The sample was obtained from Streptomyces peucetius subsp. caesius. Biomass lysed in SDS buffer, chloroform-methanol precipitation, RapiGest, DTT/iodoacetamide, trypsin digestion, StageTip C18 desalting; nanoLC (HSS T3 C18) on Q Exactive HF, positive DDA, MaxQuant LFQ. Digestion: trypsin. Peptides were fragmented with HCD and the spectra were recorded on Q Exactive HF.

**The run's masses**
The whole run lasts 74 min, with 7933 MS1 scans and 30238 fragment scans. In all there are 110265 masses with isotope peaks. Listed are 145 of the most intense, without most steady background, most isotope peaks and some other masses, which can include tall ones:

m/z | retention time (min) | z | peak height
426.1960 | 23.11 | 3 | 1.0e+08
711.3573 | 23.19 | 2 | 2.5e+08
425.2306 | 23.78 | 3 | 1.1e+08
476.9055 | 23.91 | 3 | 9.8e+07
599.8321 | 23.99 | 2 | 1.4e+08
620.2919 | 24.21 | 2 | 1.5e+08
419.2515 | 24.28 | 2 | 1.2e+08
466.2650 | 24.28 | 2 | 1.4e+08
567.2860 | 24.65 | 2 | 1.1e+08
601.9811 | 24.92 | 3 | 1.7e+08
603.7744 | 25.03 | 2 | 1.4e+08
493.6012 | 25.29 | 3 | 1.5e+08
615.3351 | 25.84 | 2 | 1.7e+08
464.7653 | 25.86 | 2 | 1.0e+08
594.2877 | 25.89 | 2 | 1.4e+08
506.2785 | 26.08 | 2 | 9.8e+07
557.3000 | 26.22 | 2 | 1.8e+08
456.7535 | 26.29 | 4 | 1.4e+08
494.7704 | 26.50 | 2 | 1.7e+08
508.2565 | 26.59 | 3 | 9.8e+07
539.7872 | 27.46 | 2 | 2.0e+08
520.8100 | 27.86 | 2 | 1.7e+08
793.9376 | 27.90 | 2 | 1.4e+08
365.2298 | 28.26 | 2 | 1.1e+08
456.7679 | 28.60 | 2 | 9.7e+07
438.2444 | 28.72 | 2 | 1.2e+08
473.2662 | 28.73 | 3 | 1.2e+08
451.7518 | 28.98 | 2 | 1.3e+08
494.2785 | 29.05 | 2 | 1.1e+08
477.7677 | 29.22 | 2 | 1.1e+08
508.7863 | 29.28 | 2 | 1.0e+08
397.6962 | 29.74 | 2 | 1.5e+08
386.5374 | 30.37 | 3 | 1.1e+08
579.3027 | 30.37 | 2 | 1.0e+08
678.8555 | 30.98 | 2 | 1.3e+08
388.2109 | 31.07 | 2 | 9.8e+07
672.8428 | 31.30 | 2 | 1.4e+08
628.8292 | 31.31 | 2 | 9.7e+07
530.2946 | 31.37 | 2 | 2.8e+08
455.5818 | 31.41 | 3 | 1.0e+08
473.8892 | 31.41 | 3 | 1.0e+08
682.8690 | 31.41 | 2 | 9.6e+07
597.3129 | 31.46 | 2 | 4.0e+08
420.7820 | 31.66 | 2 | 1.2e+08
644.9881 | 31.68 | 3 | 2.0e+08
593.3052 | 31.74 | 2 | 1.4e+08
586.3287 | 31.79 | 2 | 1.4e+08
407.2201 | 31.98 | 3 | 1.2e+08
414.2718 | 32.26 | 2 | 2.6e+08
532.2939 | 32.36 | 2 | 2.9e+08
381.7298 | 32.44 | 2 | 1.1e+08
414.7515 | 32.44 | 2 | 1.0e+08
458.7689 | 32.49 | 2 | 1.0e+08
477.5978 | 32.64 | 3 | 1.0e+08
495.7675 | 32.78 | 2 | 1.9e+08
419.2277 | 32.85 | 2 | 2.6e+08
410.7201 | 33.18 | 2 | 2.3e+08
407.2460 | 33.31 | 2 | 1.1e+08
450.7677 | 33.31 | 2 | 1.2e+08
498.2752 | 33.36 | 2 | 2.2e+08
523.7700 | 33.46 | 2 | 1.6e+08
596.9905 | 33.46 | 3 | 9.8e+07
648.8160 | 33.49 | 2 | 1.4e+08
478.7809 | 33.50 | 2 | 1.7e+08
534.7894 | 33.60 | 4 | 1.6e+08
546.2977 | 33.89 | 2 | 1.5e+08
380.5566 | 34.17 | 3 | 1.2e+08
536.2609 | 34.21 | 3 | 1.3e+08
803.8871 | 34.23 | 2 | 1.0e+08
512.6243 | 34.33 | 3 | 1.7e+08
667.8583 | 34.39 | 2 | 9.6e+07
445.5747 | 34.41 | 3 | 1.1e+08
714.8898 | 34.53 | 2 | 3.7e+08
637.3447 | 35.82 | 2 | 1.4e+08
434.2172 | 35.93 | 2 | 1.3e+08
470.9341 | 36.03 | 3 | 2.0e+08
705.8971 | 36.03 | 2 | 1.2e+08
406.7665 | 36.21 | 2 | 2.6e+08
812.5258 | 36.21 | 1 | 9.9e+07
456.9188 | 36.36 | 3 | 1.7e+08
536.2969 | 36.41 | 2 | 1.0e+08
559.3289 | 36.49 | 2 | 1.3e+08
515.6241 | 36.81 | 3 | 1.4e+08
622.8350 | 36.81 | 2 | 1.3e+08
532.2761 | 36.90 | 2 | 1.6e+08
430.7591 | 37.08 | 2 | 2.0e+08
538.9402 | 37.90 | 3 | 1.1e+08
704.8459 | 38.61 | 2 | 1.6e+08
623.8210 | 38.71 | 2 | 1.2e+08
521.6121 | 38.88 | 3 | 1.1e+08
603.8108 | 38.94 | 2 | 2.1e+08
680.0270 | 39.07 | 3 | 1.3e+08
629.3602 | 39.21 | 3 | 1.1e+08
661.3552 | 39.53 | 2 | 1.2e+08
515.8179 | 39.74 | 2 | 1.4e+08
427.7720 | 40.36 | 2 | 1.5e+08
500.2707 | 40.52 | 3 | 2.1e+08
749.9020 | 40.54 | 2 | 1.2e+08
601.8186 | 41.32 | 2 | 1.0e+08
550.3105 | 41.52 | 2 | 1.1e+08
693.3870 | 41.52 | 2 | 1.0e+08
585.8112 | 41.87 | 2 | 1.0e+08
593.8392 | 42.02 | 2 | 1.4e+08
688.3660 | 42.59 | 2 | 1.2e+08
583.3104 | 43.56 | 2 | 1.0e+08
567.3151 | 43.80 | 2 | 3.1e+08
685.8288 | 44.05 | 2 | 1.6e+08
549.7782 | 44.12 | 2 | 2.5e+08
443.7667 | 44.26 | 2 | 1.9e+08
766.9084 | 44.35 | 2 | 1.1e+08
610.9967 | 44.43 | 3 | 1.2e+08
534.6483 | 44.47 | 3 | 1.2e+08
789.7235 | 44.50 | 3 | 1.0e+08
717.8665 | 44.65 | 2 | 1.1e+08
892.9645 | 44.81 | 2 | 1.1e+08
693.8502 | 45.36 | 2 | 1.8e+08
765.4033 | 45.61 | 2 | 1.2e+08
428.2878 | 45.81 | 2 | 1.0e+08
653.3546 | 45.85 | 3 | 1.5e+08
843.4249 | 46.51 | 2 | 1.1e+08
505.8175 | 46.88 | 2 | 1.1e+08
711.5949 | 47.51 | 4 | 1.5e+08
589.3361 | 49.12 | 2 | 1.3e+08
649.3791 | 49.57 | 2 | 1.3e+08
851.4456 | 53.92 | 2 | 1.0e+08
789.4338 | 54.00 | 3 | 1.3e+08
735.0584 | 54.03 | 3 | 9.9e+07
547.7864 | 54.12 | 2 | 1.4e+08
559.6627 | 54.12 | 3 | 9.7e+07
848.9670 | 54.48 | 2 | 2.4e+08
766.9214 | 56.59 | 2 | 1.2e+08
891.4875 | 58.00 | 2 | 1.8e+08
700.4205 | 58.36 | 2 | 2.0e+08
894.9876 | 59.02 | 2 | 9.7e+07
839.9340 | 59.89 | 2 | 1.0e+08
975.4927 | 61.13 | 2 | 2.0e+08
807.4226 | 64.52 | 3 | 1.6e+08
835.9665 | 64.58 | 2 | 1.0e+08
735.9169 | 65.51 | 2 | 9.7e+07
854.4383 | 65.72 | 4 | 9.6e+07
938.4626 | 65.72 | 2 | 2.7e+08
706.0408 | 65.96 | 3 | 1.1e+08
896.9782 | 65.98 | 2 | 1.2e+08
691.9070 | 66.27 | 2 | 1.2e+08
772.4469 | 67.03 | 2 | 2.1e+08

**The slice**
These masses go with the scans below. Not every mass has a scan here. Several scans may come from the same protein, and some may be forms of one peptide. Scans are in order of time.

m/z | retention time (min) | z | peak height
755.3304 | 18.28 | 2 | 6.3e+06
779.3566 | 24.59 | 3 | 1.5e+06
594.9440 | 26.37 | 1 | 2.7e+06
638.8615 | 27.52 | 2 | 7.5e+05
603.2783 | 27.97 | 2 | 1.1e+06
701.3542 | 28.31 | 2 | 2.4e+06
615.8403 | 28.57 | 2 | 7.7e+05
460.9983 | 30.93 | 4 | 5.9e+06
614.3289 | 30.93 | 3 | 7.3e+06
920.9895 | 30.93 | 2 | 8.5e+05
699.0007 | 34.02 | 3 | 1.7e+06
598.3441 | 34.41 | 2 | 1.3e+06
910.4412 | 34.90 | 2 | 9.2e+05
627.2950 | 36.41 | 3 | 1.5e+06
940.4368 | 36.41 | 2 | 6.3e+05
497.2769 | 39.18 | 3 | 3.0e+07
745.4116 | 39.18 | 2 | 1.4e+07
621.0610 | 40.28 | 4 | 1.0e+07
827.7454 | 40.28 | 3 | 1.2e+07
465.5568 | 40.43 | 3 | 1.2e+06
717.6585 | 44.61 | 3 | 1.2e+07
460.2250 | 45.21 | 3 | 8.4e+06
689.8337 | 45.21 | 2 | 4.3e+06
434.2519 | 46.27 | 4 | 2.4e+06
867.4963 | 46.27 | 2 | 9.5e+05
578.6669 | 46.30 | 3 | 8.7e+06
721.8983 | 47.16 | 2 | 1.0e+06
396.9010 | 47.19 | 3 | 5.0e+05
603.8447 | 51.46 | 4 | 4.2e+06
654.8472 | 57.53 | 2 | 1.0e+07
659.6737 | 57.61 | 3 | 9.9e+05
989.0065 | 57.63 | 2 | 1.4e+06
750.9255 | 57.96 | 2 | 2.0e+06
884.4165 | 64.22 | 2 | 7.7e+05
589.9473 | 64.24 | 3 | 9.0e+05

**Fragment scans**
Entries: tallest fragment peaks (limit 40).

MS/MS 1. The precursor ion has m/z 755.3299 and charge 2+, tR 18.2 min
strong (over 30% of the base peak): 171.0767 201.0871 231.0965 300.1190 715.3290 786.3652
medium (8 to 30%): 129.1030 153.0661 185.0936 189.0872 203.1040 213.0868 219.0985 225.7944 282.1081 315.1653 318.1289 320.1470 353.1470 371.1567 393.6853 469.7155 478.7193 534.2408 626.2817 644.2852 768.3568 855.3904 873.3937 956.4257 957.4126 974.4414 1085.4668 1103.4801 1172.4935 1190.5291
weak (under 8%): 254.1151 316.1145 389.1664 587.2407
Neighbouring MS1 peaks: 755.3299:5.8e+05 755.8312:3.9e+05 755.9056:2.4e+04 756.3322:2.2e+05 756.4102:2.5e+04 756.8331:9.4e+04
Matches:
* KADEAEAASTESTEA, probability 0.99
Peak annotations: 171.0767 ST-H2O internal, 189.0872 ST internal, 201.0871 y2-H2O, 203.1040 TE-CO internal, 213.0868 TE-H2O internal, 219.0985 y2, 231.0965 TE internal, 300.1190 STE-H2O internal, 315.1653 b3, 316.1145 ADE internal, 318.1289 STE internal, 320.1470 y3, 389.1664 y4-H2O, 393.6853 b8 2+, 478.7193 b10-H2O 2+, 587.2407 b12-NH3 2+, 626.2817 b6-H2O, 644.2852 b6, 715.3290 b7, 768.3568 b8-H2O, 786.3652 b8, 855.3904 b9-H2O, 873.3937 b9, 956.4257 b10-H2O, 957.4126 b10-NH3, 974.4414 b10, 1085.4668 b11-H2O, 1103.4801 b11, 1172.4935 b12-H2O, 1190.5291 b12

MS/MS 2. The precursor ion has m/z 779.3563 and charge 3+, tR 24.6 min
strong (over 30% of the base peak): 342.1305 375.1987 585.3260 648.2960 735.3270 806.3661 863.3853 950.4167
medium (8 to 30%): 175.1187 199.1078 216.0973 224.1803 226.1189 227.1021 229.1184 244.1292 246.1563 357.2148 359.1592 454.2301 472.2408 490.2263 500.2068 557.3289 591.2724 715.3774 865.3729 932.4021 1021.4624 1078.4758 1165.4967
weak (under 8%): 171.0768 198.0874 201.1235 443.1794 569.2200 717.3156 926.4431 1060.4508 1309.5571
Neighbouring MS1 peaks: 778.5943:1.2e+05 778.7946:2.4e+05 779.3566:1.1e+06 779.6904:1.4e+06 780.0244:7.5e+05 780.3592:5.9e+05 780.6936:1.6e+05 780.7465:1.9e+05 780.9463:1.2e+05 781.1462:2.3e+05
Matches:
* LDKDLPED(me)SGSSGASGASGTDEAR, probability 0.55
* LDKDLPE(me)DSGSSGASGASGTDEAR, probability 0.25
The fragments leave the site open.
Peak annotations, taking the likeliest candidate: 175.1187 y1, 198.0874 SGA-H2O internal, 199.1078 PE-CO internal, 201.1235 a2, 216.0973 SGA internal, 227.1021 PE internal, 229.1184 b2, 244.1292 DK internal, 246.1563 y2, 357.2148 b3, 359.1592 y7-H2O 2+, 375.1987 y3, 443.1794 PED(me)S internal, 454.2301 b4-H2O, 472.2408 b4, 490.2263 y4, 557.3289 a5, 585.3260 b5, 591.2724 y5, 648.2960 y6, 717.3156 y7-H2O, 735.3270 y7, 806.3661 y8, 863.3853 y9, 932.4021 y10-H2O, 950.4167 y10, 1021.4624 y11, 1078.4758 y12, 1309.5571 y15

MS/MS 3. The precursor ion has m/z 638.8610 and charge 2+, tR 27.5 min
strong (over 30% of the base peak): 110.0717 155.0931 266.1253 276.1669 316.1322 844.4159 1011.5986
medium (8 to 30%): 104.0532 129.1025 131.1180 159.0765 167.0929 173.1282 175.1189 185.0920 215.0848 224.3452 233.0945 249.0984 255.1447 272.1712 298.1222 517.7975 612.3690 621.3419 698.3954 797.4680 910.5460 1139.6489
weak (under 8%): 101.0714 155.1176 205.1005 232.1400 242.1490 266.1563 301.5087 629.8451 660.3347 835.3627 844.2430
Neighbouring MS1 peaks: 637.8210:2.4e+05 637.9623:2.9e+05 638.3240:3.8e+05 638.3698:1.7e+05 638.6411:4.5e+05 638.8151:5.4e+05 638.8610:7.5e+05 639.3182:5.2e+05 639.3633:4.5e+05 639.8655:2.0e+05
Matches:
* HQTIVQQGLPR, probability 0.99
From: Putative cytochrome P450 (cyp8812, Q70AS0)
Peak annotations: 101.0714 imm Q, 110.0717 imm H, 175.1189 y1, 249.0984 b2-NH3, 255.1447 y2-NH3, 266.1253 b2, 272.1712 y2, 698.3954 y6, 797.4680 y7, 910.5460 y8, 1011.5986 y9, 1139.6489 y10

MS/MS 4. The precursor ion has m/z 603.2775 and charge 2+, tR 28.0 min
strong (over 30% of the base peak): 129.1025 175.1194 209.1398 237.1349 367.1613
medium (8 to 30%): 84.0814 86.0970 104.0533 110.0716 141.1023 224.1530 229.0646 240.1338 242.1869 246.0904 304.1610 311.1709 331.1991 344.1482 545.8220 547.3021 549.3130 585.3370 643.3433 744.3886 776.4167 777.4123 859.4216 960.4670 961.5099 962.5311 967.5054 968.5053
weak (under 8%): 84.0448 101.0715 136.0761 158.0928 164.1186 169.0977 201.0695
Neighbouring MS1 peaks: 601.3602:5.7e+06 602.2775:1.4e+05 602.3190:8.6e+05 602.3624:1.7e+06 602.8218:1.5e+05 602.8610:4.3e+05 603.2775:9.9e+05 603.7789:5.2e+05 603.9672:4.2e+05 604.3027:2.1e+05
Matches:
* MNTDTPLEER, probability 0.99
Peak annotations: 84.0448 imm E-H2O, 86.0970 imm L/I, 104.0533 imm M, 158.0928 y1-NH3, 175.1194 y1, 229.0646 b2-NH3, 246.0904 b2, 304.1610 y2, 643.3433 y5, 744.3886 y6, 859.4216 y7, 960.4670 y8

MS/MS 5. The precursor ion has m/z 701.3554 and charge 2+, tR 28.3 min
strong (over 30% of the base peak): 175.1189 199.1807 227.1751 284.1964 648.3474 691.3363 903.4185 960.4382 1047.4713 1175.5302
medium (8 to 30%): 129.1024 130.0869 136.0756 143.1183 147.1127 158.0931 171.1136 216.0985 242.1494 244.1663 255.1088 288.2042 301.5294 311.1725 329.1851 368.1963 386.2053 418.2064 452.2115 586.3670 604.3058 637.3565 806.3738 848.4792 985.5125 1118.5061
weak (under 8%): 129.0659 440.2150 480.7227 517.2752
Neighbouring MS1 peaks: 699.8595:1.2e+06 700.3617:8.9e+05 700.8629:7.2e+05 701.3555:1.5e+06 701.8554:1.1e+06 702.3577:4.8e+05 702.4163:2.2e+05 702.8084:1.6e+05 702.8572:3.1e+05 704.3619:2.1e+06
Matches: unidentified

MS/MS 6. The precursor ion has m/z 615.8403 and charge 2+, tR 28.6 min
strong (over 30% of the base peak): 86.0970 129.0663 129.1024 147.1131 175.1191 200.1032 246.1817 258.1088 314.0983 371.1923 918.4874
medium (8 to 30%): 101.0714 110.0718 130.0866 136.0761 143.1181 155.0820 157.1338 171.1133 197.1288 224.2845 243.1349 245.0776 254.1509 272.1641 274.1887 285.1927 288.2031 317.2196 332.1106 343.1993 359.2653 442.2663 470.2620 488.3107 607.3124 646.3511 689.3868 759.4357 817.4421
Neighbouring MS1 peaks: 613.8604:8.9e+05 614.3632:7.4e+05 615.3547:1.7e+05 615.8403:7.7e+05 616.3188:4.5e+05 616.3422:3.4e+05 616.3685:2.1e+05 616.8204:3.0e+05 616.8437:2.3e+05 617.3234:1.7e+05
Matches:
* AGALTQDSAVAVK, probability 0.99
Peak annotations: 86.0970 imm L/I, 101.0714 a2, 129.0663 b2, 129.1024 y1-H2O, 130.0866 y1-NH3, 147.1131 y1, 200.1032 b3, 246.1817 y2, 317.2196 y3, 343.1993 LTQ internal, 689.3868 y7, 817.4421 y8, 918.4874 y9

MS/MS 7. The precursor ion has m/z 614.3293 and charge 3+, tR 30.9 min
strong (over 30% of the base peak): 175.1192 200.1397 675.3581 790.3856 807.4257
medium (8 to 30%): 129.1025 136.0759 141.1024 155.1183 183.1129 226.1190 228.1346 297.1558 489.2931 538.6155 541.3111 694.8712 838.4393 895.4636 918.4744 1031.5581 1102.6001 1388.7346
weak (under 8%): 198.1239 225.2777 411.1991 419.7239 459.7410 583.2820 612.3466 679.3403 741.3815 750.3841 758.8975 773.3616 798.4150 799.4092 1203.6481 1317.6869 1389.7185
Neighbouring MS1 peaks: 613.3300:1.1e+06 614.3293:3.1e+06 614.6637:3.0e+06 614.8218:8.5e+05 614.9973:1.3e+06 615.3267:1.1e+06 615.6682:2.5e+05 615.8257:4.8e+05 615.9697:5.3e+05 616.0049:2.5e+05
Matches:
* NIPQANTALKN(deam)GEWKR, probability 0.99
Peak annotations: 175.1192 y1, 198.1239 PQ-CO internal, 200.1397 a2, 226.1190 PQ internal, 228.1346 b2, 297.1558 PQA internal, 411.1991 PQAN internal, 459.7410 y7 2+, 489.2931 y3, 538.6155 y14 3+, 583.2820 PQANTA internal, 675.3581 y5, 694.8712 y12 2+, 750.3841 y13-NH3 2+, 758.8975 y13 2+, 773.3616 y6-NH3, 790.3856 y6, 798.4150 y14-H2O 2+, 807.4257 y14 2+, 918.4744 y7, 1031.5581 y8, 1102.6001 y9, 1203.6481 y10, 1317.6869 y11, 1388.7346 y12

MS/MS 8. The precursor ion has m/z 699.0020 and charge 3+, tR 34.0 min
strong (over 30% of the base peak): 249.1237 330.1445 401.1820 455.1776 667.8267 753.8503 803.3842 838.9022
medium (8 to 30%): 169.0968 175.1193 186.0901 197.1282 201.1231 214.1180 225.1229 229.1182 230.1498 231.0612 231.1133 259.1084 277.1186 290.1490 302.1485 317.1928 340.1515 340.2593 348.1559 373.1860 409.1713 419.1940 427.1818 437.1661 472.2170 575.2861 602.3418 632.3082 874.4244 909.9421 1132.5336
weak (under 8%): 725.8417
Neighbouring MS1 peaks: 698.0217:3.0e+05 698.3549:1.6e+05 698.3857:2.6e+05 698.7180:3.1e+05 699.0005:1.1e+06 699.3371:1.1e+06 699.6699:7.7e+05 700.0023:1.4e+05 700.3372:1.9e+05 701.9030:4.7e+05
Matches:
* EFAAAVGDANPAYTDREAAR, probability 0.99
Peak annotations: 169.0968 PA internal, 175.1193 y1, 214.1180 AAA internal, 249.1237 a2, 259.1084 b2-H2O, 277.1186 b2, 290.1490 FAA internal, 317.1928 y3, 330.1445 b3-H2O, 348.1559 b3, 373.1860 TDR internal, 401.1820 b4-H2O, 419.1940 b4, 472.2170 b5-H2O, 575.2861 y10 2+, 602.3418 y5, 632.3082 y11 2+, 667.8267 y12 2+, 753.8503 y14 2+, 803.3842 y15 2+, 838.9022 y16 2+, 874.4244 y17 2+, 909.9421 y18 2+, 1132.5336 y10-NH3

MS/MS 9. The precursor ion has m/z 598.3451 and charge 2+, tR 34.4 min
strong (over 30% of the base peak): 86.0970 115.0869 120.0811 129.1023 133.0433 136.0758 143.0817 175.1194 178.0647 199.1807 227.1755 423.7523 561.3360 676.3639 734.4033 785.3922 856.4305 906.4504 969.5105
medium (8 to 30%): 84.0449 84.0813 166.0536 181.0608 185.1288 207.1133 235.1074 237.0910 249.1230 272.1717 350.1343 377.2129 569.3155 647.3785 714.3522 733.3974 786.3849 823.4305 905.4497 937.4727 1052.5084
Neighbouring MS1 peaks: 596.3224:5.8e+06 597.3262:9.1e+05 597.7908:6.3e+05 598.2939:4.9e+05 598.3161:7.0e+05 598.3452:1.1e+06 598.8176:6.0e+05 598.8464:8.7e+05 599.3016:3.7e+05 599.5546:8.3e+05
Matches:
* ILLAAAENQPR, probability 0.99
Peak annotations: 84.0449 imm E-H2O, 86.0970 imm L/I, 175.1194 y1, 199.1807 a2, 227.1755 b2, 272.1717 y2, 714.3522 y6, 785.3922 y7, 856.4305 y8, 969.5105 y9
Looks chimeric with: AADGGFDAITTR (2+), giving 143.0817 b2, 377.2129 y3, 561.3360 y5, 676.3639 y6, 823.4305 y7, 937.4727 y9, 1052.5084 y10

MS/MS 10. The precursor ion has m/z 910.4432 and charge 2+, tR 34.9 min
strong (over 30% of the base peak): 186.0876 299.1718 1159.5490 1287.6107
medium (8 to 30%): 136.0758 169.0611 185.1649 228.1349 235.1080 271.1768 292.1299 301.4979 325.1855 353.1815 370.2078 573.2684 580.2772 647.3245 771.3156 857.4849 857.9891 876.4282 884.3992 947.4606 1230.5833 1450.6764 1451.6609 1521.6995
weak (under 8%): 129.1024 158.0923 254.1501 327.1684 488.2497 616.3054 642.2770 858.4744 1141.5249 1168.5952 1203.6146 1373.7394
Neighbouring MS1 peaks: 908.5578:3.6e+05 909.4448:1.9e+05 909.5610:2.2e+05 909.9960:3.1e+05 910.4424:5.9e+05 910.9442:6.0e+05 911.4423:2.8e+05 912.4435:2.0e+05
Matches:
* ANIAYGAPDATQEEIEK, probability 0.99
Peak annotations: 129.1024 y1-H2O, 136.0758 imm Y, 158.0923 a2, 169.0611 b2-NH3, 186.0876 b2, 228.1349 NI internal, 235.1080 AY internal, 271.1768 a3, 292.1299 AYG internal, 299.1718 b3, 353.1815 b4-NH3, 370.2078 b4, 573.2684 b6-NH3, 580.2772 y10 2+, 642.2770 PDATQE internal, 647.3245 y5, 876.4282 y7, 947.4606 y8, 1141.5249 y10-H2O, 1159.5490 y10, 1230.5833 y11, 1287.6107 y12, 1450.6764 y13, 1521.6995 y14

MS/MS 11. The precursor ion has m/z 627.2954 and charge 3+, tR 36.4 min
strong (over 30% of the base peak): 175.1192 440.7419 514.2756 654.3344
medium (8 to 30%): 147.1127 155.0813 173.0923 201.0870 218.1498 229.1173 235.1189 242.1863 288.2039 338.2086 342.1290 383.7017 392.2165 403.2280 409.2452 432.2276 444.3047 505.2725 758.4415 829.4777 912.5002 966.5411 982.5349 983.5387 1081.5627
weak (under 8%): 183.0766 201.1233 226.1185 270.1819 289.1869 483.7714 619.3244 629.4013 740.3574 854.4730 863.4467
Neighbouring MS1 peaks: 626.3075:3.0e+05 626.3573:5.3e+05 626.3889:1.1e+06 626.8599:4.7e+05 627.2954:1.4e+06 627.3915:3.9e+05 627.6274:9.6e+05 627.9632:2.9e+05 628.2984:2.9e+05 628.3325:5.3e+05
Matches:
* EAAEGDPEDHAELLVER, probability 0.99
From: DUF4240 domain-containing protein (OGH68_09640, A0ABY6IHG1)
Peak annotations: 173.0923 a2, 175.1192 y1, 183.0766 b2-H2O, 201.0870 b2, 342.1290 DPE internal, 403.2280 y3, 483.7714 y8 2+, 629.4013 y5, 654.3344 y11 2+, 740.3574 y13 2+, 758.4415 y6, 829.4777 y7, 966.5411 y8, 1081.5627 y9

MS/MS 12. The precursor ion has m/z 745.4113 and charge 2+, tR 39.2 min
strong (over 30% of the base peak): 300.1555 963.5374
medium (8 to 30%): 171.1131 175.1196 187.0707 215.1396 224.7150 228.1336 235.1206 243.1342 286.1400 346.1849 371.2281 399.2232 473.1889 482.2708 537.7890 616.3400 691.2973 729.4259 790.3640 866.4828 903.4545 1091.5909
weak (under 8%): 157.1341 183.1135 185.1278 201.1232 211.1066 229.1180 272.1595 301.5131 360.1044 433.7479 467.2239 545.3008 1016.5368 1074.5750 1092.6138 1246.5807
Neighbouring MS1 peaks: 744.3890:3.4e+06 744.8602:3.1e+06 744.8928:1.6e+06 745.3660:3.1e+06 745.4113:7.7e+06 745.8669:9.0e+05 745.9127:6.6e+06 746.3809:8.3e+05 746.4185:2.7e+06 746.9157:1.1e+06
Matches:
* LGEVQPHLAALADR, probability 0.99
Peak annotations: 157.1341 LA-CO internal, 171.1131 b2, 175.1196 y1, 185.1278 LA internal, 187.0707 GE internal, 201.1232 EV-CO internal, 211.1066 EV-H2O internal, 228.1336 VQ internal, 229.1180 EV internal, 235.1206 PH internal, 272.1595 a3, 286.1400 GEV internal, 300.1555 b3, 371.2281 a4, 399.2232 b4, 433.7479 y8 2+, 482.2708 y9 2+, 537.7890 y10-NH3 2+, 545.3008 y5, 616.3400 y6, 729.4259 y7, 866.4828 y8, 963.5374 y9, 1016.5368 b10, 1074.5750 y10-NH3, 1091.5909 y10
Looks chimeric with: IEDDILVTEDGNR (2+), giving 243.1342 b2, 346.1849 y3, 473.1889 b4, 691.2973 y6, 790.3640 y7, 903.4545 y8, 1246.5807 y11

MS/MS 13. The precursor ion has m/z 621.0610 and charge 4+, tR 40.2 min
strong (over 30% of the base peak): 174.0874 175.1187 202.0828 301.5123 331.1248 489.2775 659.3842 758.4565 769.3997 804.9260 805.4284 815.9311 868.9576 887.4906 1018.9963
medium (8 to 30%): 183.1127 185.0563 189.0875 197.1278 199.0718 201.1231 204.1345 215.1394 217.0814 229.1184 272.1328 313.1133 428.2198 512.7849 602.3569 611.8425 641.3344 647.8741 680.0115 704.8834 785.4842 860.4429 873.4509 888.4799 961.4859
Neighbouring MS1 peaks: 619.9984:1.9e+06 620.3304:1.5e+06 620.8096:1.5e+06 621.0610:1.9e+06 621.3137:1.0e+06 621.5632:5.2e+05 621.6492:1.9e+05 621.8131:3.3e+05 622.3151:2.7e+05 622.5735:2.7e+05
Matches:
* NSELDGQQAEDRLHEVGITVNR picked at isotope +1, probability 0.90
From: Serine hydroxymethyltransferase (glyA, A0ABY6IC25)
Peak annotations: 174.0874 a2, 175.1187 y1, 183.1127 TV-H2O internal, 185.0563 b2-NH3, 189.0875 SE-CO internal, 197.1278 IT-H2O internal, 199.0718 SE-H2O internal, 201.1231 TV internal, 202.0828 b2, 215.1394 IT internal, 217.0814 SE internal, 229.1184 LD internal, 272.1328 y2-NH3, 313.1133 b3-H2O, 331.1248 b3, 489.2775 y4, 512.7849 y9 2+, 602.3569 y5, 641.3344 y17 3+, 659.3842 y6, 704.8834 y12 2+, 758.4565 y7, 769.3997 y13 2+, 804.9260 y14 2+, 805.4284 y14 2+ M+1, 860.4429 y15-NH3 2+, 868.9576 y15 2+, 887.4906 y8, 961.4859 y17 2+, 1018.9963 y18 2+

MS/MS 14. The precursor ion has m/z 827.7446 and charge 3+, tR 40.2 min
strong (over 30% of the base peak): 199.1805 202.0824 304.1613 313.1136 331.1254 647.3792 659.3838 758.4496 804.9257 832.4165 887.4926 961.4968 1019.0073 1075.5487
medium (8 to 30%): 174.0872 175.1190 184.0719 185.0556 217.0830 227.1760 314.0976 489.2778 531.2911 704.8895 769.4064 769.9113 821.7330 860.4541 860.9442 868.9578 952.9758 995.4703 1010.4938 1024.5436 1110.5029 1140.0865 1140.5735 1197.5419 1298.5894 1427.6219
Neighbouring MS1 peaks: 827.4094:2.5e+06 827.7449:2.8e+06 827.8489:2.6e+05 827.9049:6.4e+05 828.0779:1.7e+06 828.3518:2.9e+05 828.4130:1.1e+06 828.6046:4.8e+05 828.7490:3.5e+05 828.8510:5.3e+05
Matches:
* NSELDGQQAEDRLHEVGITVNR picked at isotope +1, probability 0.90
From: Serine hydroxymethyltransferase (glyA, A0ABY6IC25)
Peak annotations: 174.0872 a2, 175.1190 y1, 184.0719 b2-H2O, 185.0556 b2-NH3, 202.0824 b2, 217.0830 SE internal, 313.1136 b3-H2O, 314.0976 b3-NH3, 331.1254 b3, 489.2778 y4, 647.3792 y11 2+, 659.3838 y6, 704.8895 y12 2+, 758.4496 y7, 769.4064 y13 2+, 769.9113 y13 2+ M+1, 804.9257 y14 2+, 821.7330 p-NH3 3+, 860.4541 y15-NH3 2+, 868.9578 y15 2+, 887.4926 y8, 952.9758 y17-NH3 2+, 961.4968 y17 2+, 1010.4938 y18-NH3 2+, 1019.0073 y18 2+, 1024.5436 y9, 1075.5487 y19 2+, 1140.0865 y20 2+

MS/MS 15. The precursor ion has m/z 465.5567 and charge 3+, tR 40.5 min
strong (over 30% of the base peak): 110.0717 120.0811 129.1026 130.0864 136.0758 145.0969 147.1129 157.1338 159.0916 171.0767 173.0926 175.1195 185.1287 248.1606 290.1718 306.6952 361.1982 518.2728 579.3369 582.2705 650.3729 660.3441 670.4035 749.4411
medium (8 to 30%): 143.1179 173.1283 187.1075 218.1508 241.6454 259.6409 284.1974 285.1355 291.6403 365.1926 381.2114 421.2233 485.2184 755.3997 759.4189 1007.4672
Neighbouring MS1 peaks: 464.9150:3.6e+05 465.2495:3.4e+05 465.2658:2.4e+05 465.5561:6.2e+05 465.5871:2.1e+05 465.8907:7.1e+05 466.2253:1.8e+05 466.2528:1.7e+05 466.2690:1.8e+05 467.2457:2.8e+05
Matches:
* NLHFSVDPYM(ox)R, probability 0.90
Peak annotations: 110.0717 imm H, 120.0811 imm F, 136.0758 imm Y, 175.1195 y1, 259.6409 y4-CH4SO 2+, 291.6403 y4 2+, 365.1926 b3, 421.2233 y3-CH4SO, 485.2184 y3, 518.2728 y4-CH4SO, 582.2705 y4

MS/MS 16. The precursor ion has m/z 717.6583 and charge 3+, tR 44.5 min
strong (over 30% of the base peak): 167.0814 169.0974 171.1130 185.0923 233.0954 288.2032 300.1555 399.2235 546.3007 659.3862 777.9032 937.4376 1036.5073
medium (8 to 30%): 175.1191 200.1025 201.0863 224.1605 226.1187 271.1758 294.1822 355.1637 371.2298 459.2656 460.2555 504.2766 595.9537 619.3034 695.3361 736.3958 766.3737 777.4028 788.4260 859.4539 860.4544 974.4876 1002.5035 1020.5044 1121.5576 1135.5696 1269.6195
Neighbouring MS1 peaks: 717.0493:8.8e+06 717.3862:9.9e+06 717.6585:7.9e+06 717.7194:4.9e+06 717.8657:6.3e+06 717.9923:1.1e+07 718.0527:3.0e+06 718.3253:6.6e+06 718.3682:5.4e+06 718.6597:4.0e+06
Matches: unassigned
Part of the spectrum fits: VAEVVGNFDTDLR (2+), giving 171.1130 b2, 175.1191 y1, 288.2032 y2, 300.1555 b3, 399.2235 b4, 504.2766 y4, 619.3034 y5, 766.3737 y6, 937.4376 y8, 1036.5073 y9, 1135.5696 y10

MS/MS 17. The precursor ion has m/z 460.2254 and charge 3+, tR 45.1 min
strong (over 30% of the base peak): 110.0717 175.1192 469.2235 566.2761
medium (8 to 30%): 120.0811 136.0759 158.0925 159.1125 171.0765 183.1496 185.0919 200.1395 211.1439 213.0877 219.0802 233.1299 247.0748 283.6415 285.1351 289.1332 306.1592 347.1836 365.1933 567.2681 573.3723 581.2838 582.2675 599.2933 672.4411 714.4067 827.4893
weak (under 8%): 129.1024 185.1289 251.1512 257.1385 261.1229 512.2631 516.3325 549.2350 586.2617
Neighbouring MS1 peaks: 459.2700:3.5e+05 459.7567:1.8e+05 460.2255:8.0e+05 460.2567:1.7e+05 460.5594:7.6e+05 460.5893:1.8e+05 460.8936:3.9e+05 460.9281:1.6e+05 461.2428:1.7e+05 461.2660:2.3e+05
Against scan 15, the neutral mass is about 15.99 Da lighter. Shared peaks include scan 15's b3 and y1. Moved by the same mass, divided by the ion's charge: scan 15's y3 to 469.2235, y4 to 566.2761, y4 2+ to 283.6415.
Matches:
* NLHFSVDPYMR, probability 0.99
Peak annotations: 110.0717 imm H, 120.0811 imm F, 136.0759 imm Y, 158.0925 y1-NH3, 175.1192 y1, 185.0919 DP-CO internal, 200.1395 a2, 213.0877 DP internal, 233.1299 PY-CO internal, 251.1512 LH internal, 257.1385 HF-CO internal, 261.1229 PY internal, 283.6415 y4 2+, 285.1351 HF internal, 289.1332 y2-NH3, 306.1592 y2, 347.1836 b3-H2O, 365.1933 b3, 469.2235 y3, 512.2631 b4, 566.2761 y4, 567.2681 y9-H2O 2+, 581.2838 b5-H2O, 582.2675 b5-NH3, 599.2933 b5

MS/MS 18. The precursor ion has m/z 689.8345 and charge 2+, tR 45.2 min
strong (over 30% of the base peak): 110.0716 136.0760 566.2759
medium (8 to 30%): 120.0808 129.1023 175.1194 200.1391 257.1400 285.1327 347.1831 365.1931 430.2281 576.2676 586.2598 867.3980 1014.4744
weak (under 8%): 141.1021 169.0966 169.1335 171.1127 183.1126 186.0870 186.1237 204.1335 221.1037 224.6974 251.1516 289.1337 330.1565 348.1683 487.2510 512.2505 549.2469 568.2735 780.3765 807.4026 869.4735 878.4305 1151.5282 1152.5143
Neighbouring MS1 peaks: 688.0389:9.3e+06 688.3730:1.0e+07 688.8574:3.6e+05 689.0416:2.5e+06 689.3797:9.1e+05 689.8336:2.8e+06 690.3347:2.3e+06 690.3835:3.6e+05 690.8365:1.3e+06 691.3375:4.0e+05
Same neutral mass as scan 17, in a different charge state and at about the same time. Recurring here: scan 17's b3, y1 and y4.
Matches:
* NLHFSVDPYMR, probability 0.99
Peak annotations: 110.0716 imm H, 120.0808 imm F, 136.0760 imm Y, 175.1194 y1, 200.1391 a2, 251.1516 LH internal, 257.1400 HF-CO internal, 285.1327 HF internal, 289.1337 y2-NH3, 347.1831 b3-H2O, 348.1683 b3-NH3, 365.1931 b3, 549.2469 y4-NH3, 566.2759 y4, 576.2676 y9 2+, 780.3765 y6, 867.3980 y7, 1014.4744 y8, 1151.5282 y9

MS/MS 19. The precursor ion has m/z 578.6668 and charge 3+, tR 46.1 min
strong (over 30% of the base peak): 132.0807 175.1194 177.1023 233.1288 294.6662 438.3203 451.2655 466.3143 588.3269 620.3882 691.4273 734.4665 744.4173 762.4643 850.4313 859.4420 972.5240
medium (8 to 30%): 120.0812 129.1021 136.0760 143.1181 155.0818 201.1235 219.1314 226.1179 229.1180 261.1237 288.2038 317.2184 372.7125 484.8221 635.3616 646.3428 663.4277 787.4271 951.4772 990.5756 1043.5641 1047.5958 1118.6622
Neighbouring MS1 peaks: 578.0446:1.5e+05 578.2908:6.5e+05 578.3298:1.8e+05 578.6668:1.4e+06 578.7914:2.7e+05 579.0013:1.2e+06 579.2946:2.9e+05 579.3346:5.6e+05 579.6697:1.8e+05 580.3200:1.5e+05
Matches:
* RLPVPGAALDGVHYLR, probability 0.99
Peak annotations: 136.0760 imm Y, 155.0818 PG internal, 175.1194 y1, 201.1235 LD-CO internal, 226.1179 PGA internal, 229.1180 LD internal, 288.2038 y2, 294.6662 y4 2+, 372.7125 y6 2+, 438.3203 a4, 451.2655 y3, 466.3143 b4, 588.3269 y4, 620.3882 b6, 663.4277 a7, 691.4273 b7, 734.4665 a8, 744.4173 y6, 762.4643 b8, 859.4420 y7, 972.5240 y8, 990.5756 b10, 1043.5641 y9, 1047.5958 b11

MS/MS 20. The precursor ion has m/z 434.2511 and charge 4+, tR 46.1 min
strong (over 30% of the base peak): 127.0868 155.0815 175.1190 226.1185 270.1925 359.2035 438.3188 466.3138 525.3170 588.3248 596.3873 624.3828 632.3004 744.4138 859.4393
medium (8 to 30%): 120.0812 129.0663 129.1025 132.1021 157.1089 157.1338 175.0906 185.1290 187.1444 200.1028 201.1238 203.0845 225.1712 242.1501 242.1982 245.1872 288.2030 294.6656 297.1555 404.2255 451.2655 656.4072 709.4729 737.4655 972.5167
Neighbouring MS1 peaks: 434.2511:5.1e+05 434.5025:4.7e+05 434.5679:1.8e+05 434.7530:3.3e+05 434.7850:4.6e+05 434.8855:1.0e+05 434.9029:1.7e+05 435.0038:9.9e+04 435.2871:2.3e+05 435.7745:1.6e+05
Same neutral mass as scan 19, in a different charge state and at about the same time. The peaks in common include that scan's y1, y2, y3, y4, y4 2+, y6, y7 and y8.
Matches:
* RLPVPGAALDGVHYLR, probability 0.99
Peak annotations: 127.0868 b2-NH3 2+, 129.0663 GA internal, 155.0815 PG internal, 157.1089 y1-H2O, 157.1338 AL-CO internal, 175.1190 y1, 185.1290 AL internal, 200.1028 GAA internal, 226.1185 PGA internal, 242.1982 a2, 270.1925 b2, 288.2030 y2, 294.6656 y4 2+, 297.1555 PGAA internal, 438.3188 a4, 451.2655 y3, 466.3138 b4, 588.3248 y4, 744.4138 y6, 859.4393 y7, 972.5167 y8

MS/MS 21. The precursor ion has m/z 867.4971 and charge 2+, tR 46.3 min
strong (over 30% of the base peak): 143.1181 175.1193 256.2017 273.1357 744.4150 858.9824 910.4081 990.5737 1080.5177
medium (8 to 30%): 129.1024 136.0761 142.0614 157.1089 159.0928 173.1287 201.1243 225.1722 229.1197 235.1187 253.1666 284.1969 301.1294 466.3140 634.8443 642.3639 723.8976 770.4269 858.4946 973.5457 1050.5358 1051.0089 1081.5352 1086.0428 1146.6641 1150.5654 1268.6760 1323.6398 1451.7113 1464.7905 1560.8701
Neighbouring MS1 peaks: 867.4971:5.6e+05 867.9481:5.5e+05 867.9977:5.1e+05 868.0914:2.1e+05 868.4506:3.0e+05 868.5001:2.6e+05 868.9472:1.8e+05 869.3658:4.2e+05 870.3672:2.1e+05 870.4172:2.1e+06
Same neutral mass as scan 19, at another charge and at about the same time. Recurring here: that scan's b4, b10, y1 and y6.
Matches:
* RLPVPGAALDGVHYLR, probability 0.90
Peak annotations: 136.0761 imm Y, 157.1089 y1-H2O, 175.1193 y1, 201.1243 LD-CO internal, 229.1197 LD internal, 253.1666 b2-NH3, 273.1357 HY-CO internal, 301.1294 HY internal, 466.3140 b4, 634.8443 y12 2+, 642.3639 b13 2+, 723.8976 b14 2+, 744.4150 y6, 858.4946 p-H2O 2+, 858.9824 p-NH3 2+, 973.5457 b10-NH3, 990.5737 b10, 1146.6641 b12, 1268.6760 y12, 1464.7905 y14

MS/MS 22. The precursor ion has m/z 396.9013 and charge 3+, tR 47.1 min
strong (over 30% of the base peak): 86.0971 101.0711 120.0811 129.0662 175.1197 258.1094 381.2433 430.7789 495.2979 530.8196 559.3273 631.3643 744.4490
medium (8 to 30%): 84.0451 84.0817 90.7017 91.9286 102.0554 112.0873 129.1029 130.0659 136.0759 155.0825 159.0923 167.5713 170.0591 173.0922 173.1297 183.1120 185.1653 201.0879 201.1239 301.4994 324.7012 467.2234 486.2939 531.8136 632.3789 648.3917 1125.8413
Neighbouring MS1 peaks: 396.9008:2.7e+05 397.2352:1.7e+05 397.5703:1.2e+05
Matches:
* AGAEVLGFLRR, probability 0.99
Peak annotations: 84.0451 imm E-H2O, 86.0971 imm L/I, 101.0711 a2, 102.0554 imm E, 112.0873 imm R-NH3, 120.0811 imm F, 129.0662 b2, 173.0922 AE-CO internal, 175.1197 y1, 201.0879 AE internal, 258.1094 GAE internal, 324.7012 y5 2+, 381.2433 y6 2+, 430.7789 y7 2+, 486.2939 y8-H2O 2+, 495.2979 y8 2+, 530.8196 y9 2+, 559.3273 y10 2+, 631.3643 y5-NH3, 648.3917 y5, 744.4490 y6-NH3

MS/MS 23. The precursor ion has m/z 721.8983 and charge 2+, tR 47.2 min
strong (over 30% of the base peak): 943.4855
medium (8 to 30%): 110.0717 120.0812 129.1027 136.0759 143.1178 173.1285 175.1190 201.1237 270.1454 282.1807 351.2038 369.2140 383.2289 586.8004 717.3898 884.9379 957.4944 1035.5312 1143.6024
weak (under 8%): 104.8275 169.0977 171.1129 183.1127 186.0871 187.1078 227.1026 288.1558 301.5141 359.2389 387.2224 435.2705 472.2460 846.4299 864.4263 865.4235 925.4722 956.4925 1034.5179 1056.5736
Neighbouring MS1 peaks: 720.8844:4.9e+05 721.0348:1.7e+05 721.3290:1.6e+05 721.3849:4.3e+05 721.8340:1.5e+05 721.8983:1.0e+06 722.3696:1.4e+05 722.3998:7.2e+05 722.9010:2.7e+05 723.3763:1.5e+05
Matches:
* VSLSLPEGTAEAIR, probability 0.99
Peak annotations: 169.0977 b2-H2O, 173.1285 SL-CO internal, 175.1190 y1, 183.1127 SL-H2O internal, 187.1078 b2, 201.1237 SL internal, 227.1026 PE internal, 270.1454 SLS-H2O internal, 282.1807 b3-H2O, 288.1558 SLS internal, 359.2389 y3, 369.2140 b4-H2O, 387.2224 b4, 472.2460 y9 2+, 717.3898 y7, 846.4299 y8, 925.4722 y9-H2O, 943.4855 y9, 1056.5736 y10, 1143.6024 y11

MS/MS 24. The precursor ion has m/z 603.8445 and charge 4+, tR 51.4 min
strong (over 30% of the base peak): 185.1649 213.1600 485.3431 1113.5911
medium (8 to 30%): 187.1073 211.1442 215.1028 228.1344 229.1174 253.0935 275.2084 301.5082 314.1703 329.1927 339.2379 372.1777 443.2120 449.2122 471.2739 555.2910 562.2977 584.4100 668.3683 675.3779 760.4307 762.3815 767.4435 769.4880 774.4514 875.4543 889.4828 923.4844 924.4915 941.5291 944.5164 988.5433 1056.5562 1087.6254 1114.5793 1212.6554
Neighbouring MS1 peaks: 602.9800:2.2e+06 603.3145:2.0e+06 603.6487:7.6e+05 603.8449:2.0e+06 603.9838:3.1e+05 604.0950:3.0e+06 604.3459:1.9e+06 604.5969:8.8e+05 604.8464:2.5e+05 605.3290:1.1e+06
Matches: unidentified

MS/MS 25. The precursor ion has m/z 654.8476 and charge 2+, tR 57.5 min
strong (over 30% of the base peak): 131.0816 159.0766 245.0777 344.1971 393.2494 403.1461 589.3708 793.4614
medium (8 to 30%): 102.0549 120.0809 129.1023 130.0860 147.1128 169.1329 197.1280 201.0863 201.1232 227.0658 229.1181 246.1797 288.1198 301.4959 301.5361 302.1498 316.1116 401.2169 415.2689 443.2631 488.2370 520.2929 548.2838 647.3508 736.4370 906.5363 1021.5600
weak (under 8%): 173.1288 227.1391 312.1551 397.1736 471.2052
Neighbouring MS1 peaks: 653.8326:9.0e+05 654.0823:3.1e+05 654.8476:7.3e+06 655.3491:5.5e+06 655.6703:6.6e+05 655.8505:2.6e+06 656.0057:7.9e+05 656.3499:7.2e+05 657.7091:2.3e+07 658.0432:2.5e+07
Matches:
* SAEDIGFPVFVK, probability 0.99
Peak annotations: 102.0549 imm E, 120.0809 imm F, 129.1023 y1-H2O, 130.0860 y1-NH3, 131.0816 a2, 147.1128 y1, 159.0766 b2, 169.1329 PV-CO internal, 197.1280 PV internal, 201.0863 AE internal, 201.1232 DI-CO internal, 227.0658 ED-H2O internal, 229.1181 DI internal, 245.0777 ED internal, 246.1797 y2, 288.1198 b3, 302.1498 GFP internal, 316.1116 AED internal, 344.1971 FPV internal, 393.2494 y3, 401.2169 GFPV internal, 403.1461 b4, 443.2631 PVFV internal, 589.3708 y5, 736.4370 y6, 793.4614 y7, 906.5363 y8

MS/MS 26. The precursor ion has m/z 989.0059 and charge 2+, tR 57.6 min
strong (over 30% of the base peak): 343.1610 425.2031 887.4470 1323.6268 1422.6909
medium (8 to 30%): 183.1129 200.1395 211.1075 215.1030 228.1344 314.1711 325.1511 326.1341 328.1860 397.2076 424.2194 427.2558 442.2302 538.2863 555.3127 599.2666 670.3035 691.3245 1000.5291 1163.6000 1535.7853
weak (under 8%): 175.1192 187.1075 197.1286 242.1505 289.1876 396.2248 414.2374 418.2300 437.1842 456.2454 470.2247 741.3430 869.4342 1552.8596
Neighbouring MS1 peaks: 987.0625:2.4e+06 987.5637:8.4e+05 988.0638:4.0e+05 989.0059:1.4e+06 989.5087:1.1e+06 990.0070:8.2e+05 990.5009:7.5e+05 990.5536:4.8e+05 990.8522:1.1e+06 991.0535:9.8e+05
Matches:
* QVDVLVC(cam)YLPVGSEEAAK, probability 0.99
Peak annotations: 187.1075 VD-CO internal, 197.1286 PV internal, 200.1395 a2, 211.1075 b2-NH3, 215.1030 VD internal, 228.1344 b2, 289.1876 y3, 314.1711 VDV internal, 325.1511 b3-H2O, 326.1341 b3-NH3, 328.1860 DVL internal, 343.1610 b3, 414.2374 a4, 418.2300 y4, 424.2194 b4-H2O, 425.2031 b4-NH3, 427.2558 VDVL internal, 437.1842 C(cam)YL internal, 442.2302 b4, 470.2247 PVGSE internal, 538.2863 b5-NH3, 555.3127 b5, 599.2666 PVGSEE internal, 691.3245 y7, 869.4342 y9-H2O, 887.4470 y9, 1000.5291 y10, 1163.6000 y11, 1323.6268 y12, 1422.6909 y13, 1535.7853 y14

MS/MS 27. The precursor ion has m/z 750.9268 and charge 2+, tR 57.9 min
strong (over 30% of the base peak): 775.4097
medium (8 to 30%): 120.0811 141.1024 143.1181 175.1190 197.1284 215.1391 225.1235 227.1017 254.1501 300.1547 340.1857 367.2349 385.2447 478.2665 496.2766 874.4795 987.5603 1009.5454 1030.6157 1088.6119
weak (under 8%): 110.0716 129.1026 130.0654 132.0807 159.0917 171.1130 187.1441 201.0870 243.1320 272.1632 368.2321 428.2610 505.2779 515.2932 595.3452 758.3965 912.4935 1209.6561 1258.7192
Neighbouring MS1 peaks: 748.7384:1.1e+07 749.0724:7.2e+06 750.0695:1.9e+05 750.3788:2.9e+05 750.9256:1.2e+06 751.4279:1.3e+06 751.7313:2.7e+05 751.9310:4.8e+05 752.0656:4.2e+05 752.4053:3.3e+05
Matches:
* ELGITLVPYSPVGR, probability 0.99
Peak annotations: 143.1181 LG-CO internal, 171.1130 LG internal, 175.1190 y1, 197.1284 VP internal, 215.1391 a2, 225.1235 b2-H2O, 243.1320 b2, 254.1501 PVG internal, 272.1632 a3, 300.1547 b3, 385.2447 LGIT internal, 428.2610 y4, 496.2766 b5-H2O, 515.2932 y5, 775.4097 y7, 874.4795 y8, 987.5603 y9, 1088.6119 y10, 1258.7192 y12

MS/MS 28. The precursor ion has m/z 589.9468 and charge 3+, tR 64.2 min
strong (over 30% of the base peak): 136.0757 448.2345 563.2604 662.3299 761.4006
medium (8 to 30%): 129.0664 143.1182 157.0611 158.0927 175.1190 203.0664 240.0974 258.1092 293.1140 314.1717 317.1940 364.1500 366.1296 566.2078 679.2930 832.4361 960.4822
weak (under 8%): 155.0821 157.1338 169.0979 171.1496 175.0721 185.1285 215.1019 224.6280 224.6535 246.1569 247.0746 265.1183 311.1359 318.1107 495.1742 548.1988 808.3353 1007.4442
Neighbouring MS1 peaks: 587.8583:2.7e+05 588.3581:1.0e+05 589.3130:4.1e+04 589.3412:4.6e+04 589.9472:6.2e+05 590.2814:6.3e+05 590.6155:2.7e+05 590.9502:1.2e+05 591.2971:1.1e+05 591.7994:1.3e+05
Matches:
* SDYEALEQAVVDMAAR, probability 0.99
Peak annotations: 136.0757 imm Y, 157.1338 AL-CO internal, 158.0927 y1-NH3, 175.0721 a2, 175.1190 y1, 185.1285 AL internal, 203.0664 b2, 215.1019 VD internal, 240.0974 EQ-H2O internal, 246.1569 y2, 247.0746 DM internal, 258.1092 EQ internal, 265.1183 YE-CO internal, 293.1140 YE internal, 314.1717 EAL internal, 317.1940 y3, 318.1107 DMA internal, 364.1500 YEA internal, 366.1296 b3, 448.2345 y4, 495.1742 b4, 548.1988 b5-H2O, 563.2604 y5, 566.2078 b5, 662.3299 y6, 679.2930 b6, 761.4006 y7, 808.3353 b7, 832.4361 y8

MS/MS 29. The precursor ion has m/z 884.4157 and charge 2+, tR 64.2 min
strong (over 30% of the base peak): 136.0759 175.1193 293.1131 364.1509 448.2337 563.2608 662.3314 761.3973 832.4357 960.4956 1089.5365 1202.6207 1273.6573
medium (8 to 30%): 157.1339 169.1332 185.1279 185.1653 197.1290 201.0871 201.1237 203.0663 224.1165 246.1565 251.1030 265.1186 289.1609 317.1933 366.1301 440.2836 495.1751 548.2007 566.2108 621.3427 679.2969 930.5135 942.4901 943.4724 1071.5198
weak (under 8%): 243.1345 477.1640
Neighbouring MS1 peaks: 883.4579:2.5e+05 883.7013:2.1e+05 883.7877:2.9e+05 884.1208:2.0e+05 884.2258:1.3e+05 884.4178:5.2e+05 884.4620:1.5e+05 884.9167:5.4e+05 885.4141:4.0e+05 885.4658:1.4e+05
Same neutral mass as scan 28, in a different charge state and at about the same time. Shared peaks include scan 28's y1, y2, y3, y4, y5, y6, y7 and y8.
Matches:
* SDYEALEQAVVDMAAR, probability 0.99
Peak annotations: 136.0759 imm Y, 157.1339 AL-CO internal, 175.1193 y1, 185.1279 AL internal, 201.0871 EA internal, 203.0663 b2, 243.1345 LE internal, 246.1565 y2, 265.1186 YE-CO internal, 293.1131 YE internal, 317.1933 y3, 364.1509 YEA internal, 366.1301 b3, 448.2337 y4, 477.1640 b4-H2O, 495.1751 b4, 548.2007 b5-H2O, 563.2608 y5, 566.2108 b5, 662.3314 y6, 679.2969 b6, 761.3973 y7, 832.4357 y8, 942.4901 y9-H2O, 943.4724 y9-NH3, 960.4956 y9, 1071.5198 y10-H2O, 1089.5365 y10, 1202.6207 y11, 1273.6573 y12

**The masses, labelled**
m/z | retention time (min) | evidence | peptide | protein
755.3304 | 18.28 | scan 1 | KADEAEAASTESTEA | -
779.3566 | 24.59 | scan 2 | LDKDLPED(me)SGSSGASGASGTDEAR (uncertain) | -
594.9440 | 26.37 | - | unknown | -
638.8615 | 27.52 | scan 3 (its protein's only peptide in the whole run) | HQTIVQQGLPR | Putative cytochrome P450 (Q70AS0) (rests on one peptide)
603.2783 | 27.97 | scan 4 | MNTDTPLEER | -
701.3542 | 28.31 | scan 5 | unknown | -
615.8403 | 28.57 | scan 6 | AGALTQDSAVAVK | -
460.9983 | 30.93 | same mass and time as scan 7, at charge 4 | NIPQANTALKN(deam)GEWKR | -
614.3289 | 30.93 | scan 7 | NIPQANTALKN(deam)GEWKR | -
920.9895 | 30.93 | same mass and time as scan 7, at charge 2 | NIPQANTALKN(deam)GEWKR | -
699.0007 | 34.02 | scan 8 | EFAAAVGDANPAYTDREAAR | -
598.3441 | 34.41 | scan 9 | ILLAAAENQPR | -
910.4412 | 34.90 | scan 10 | ANIAYGAPDATQEEIEK | -
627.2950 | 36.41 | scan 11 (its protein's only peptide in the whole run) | EAAEGDPEDHAELLVER | DUF4240 domain-containing protein (A0ABY6IHG1) (rests on one peptide)
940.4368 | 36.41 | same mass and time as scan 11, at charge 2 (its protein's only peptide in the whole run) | EAAEGDPEDHAELLVER | DUF4240 domain-containing protein (A0ABY6IHG1) (rests on one peptide)
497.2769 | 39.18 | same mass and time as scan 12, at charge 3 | LGEVQPHLAALADR | -
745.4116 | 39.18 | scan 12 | LGEVQPHLAALADR | -
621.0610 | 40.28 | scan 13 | NSELDGQQAEDRLHEVGITVNR picked at isotope +1 | glyA
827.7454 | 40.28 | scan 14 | NSELDGQQAEDRLHEVGITVNR picked at isotope +1 | glyA
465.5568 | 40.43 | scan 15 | NLHFSVDPYM(ox)R | -
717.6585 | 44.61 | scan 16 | unknown | -
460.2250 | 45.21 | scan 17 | NLHFSVDPYMR | -
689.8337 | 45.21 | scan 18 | NLHFSVDPYMR | -
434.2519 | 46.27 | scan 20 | RLPVPGAALDGVHYLR | -
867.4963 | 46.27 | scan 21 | RLPVPGAALDGVHYLR | -
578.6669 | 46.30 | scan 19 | RLPVPGAALDGVHYLR | -
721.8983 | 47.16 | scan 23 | VSLSLPEGTAEAIR | -
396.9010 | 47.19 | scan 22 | AGAEVLGFLRR | -
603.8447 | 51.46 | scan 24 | unknown | -
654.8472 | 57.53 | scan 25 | SAEDIGFPVFVK | -
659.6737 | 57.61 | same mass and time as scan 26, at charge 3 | QVDVLVC(cam)YLPVGSEEAAK | -
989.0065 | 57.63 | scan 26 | QVDVLVC(cam)YLPVGSEEAAK | -
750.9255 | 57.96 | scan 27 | ELGITLVPYSPVGR | -
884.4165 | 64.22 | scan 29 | SDYEALEQAVVDMAAR | -
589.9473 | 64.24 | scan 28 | SDYEALEQAVVDMAAR | -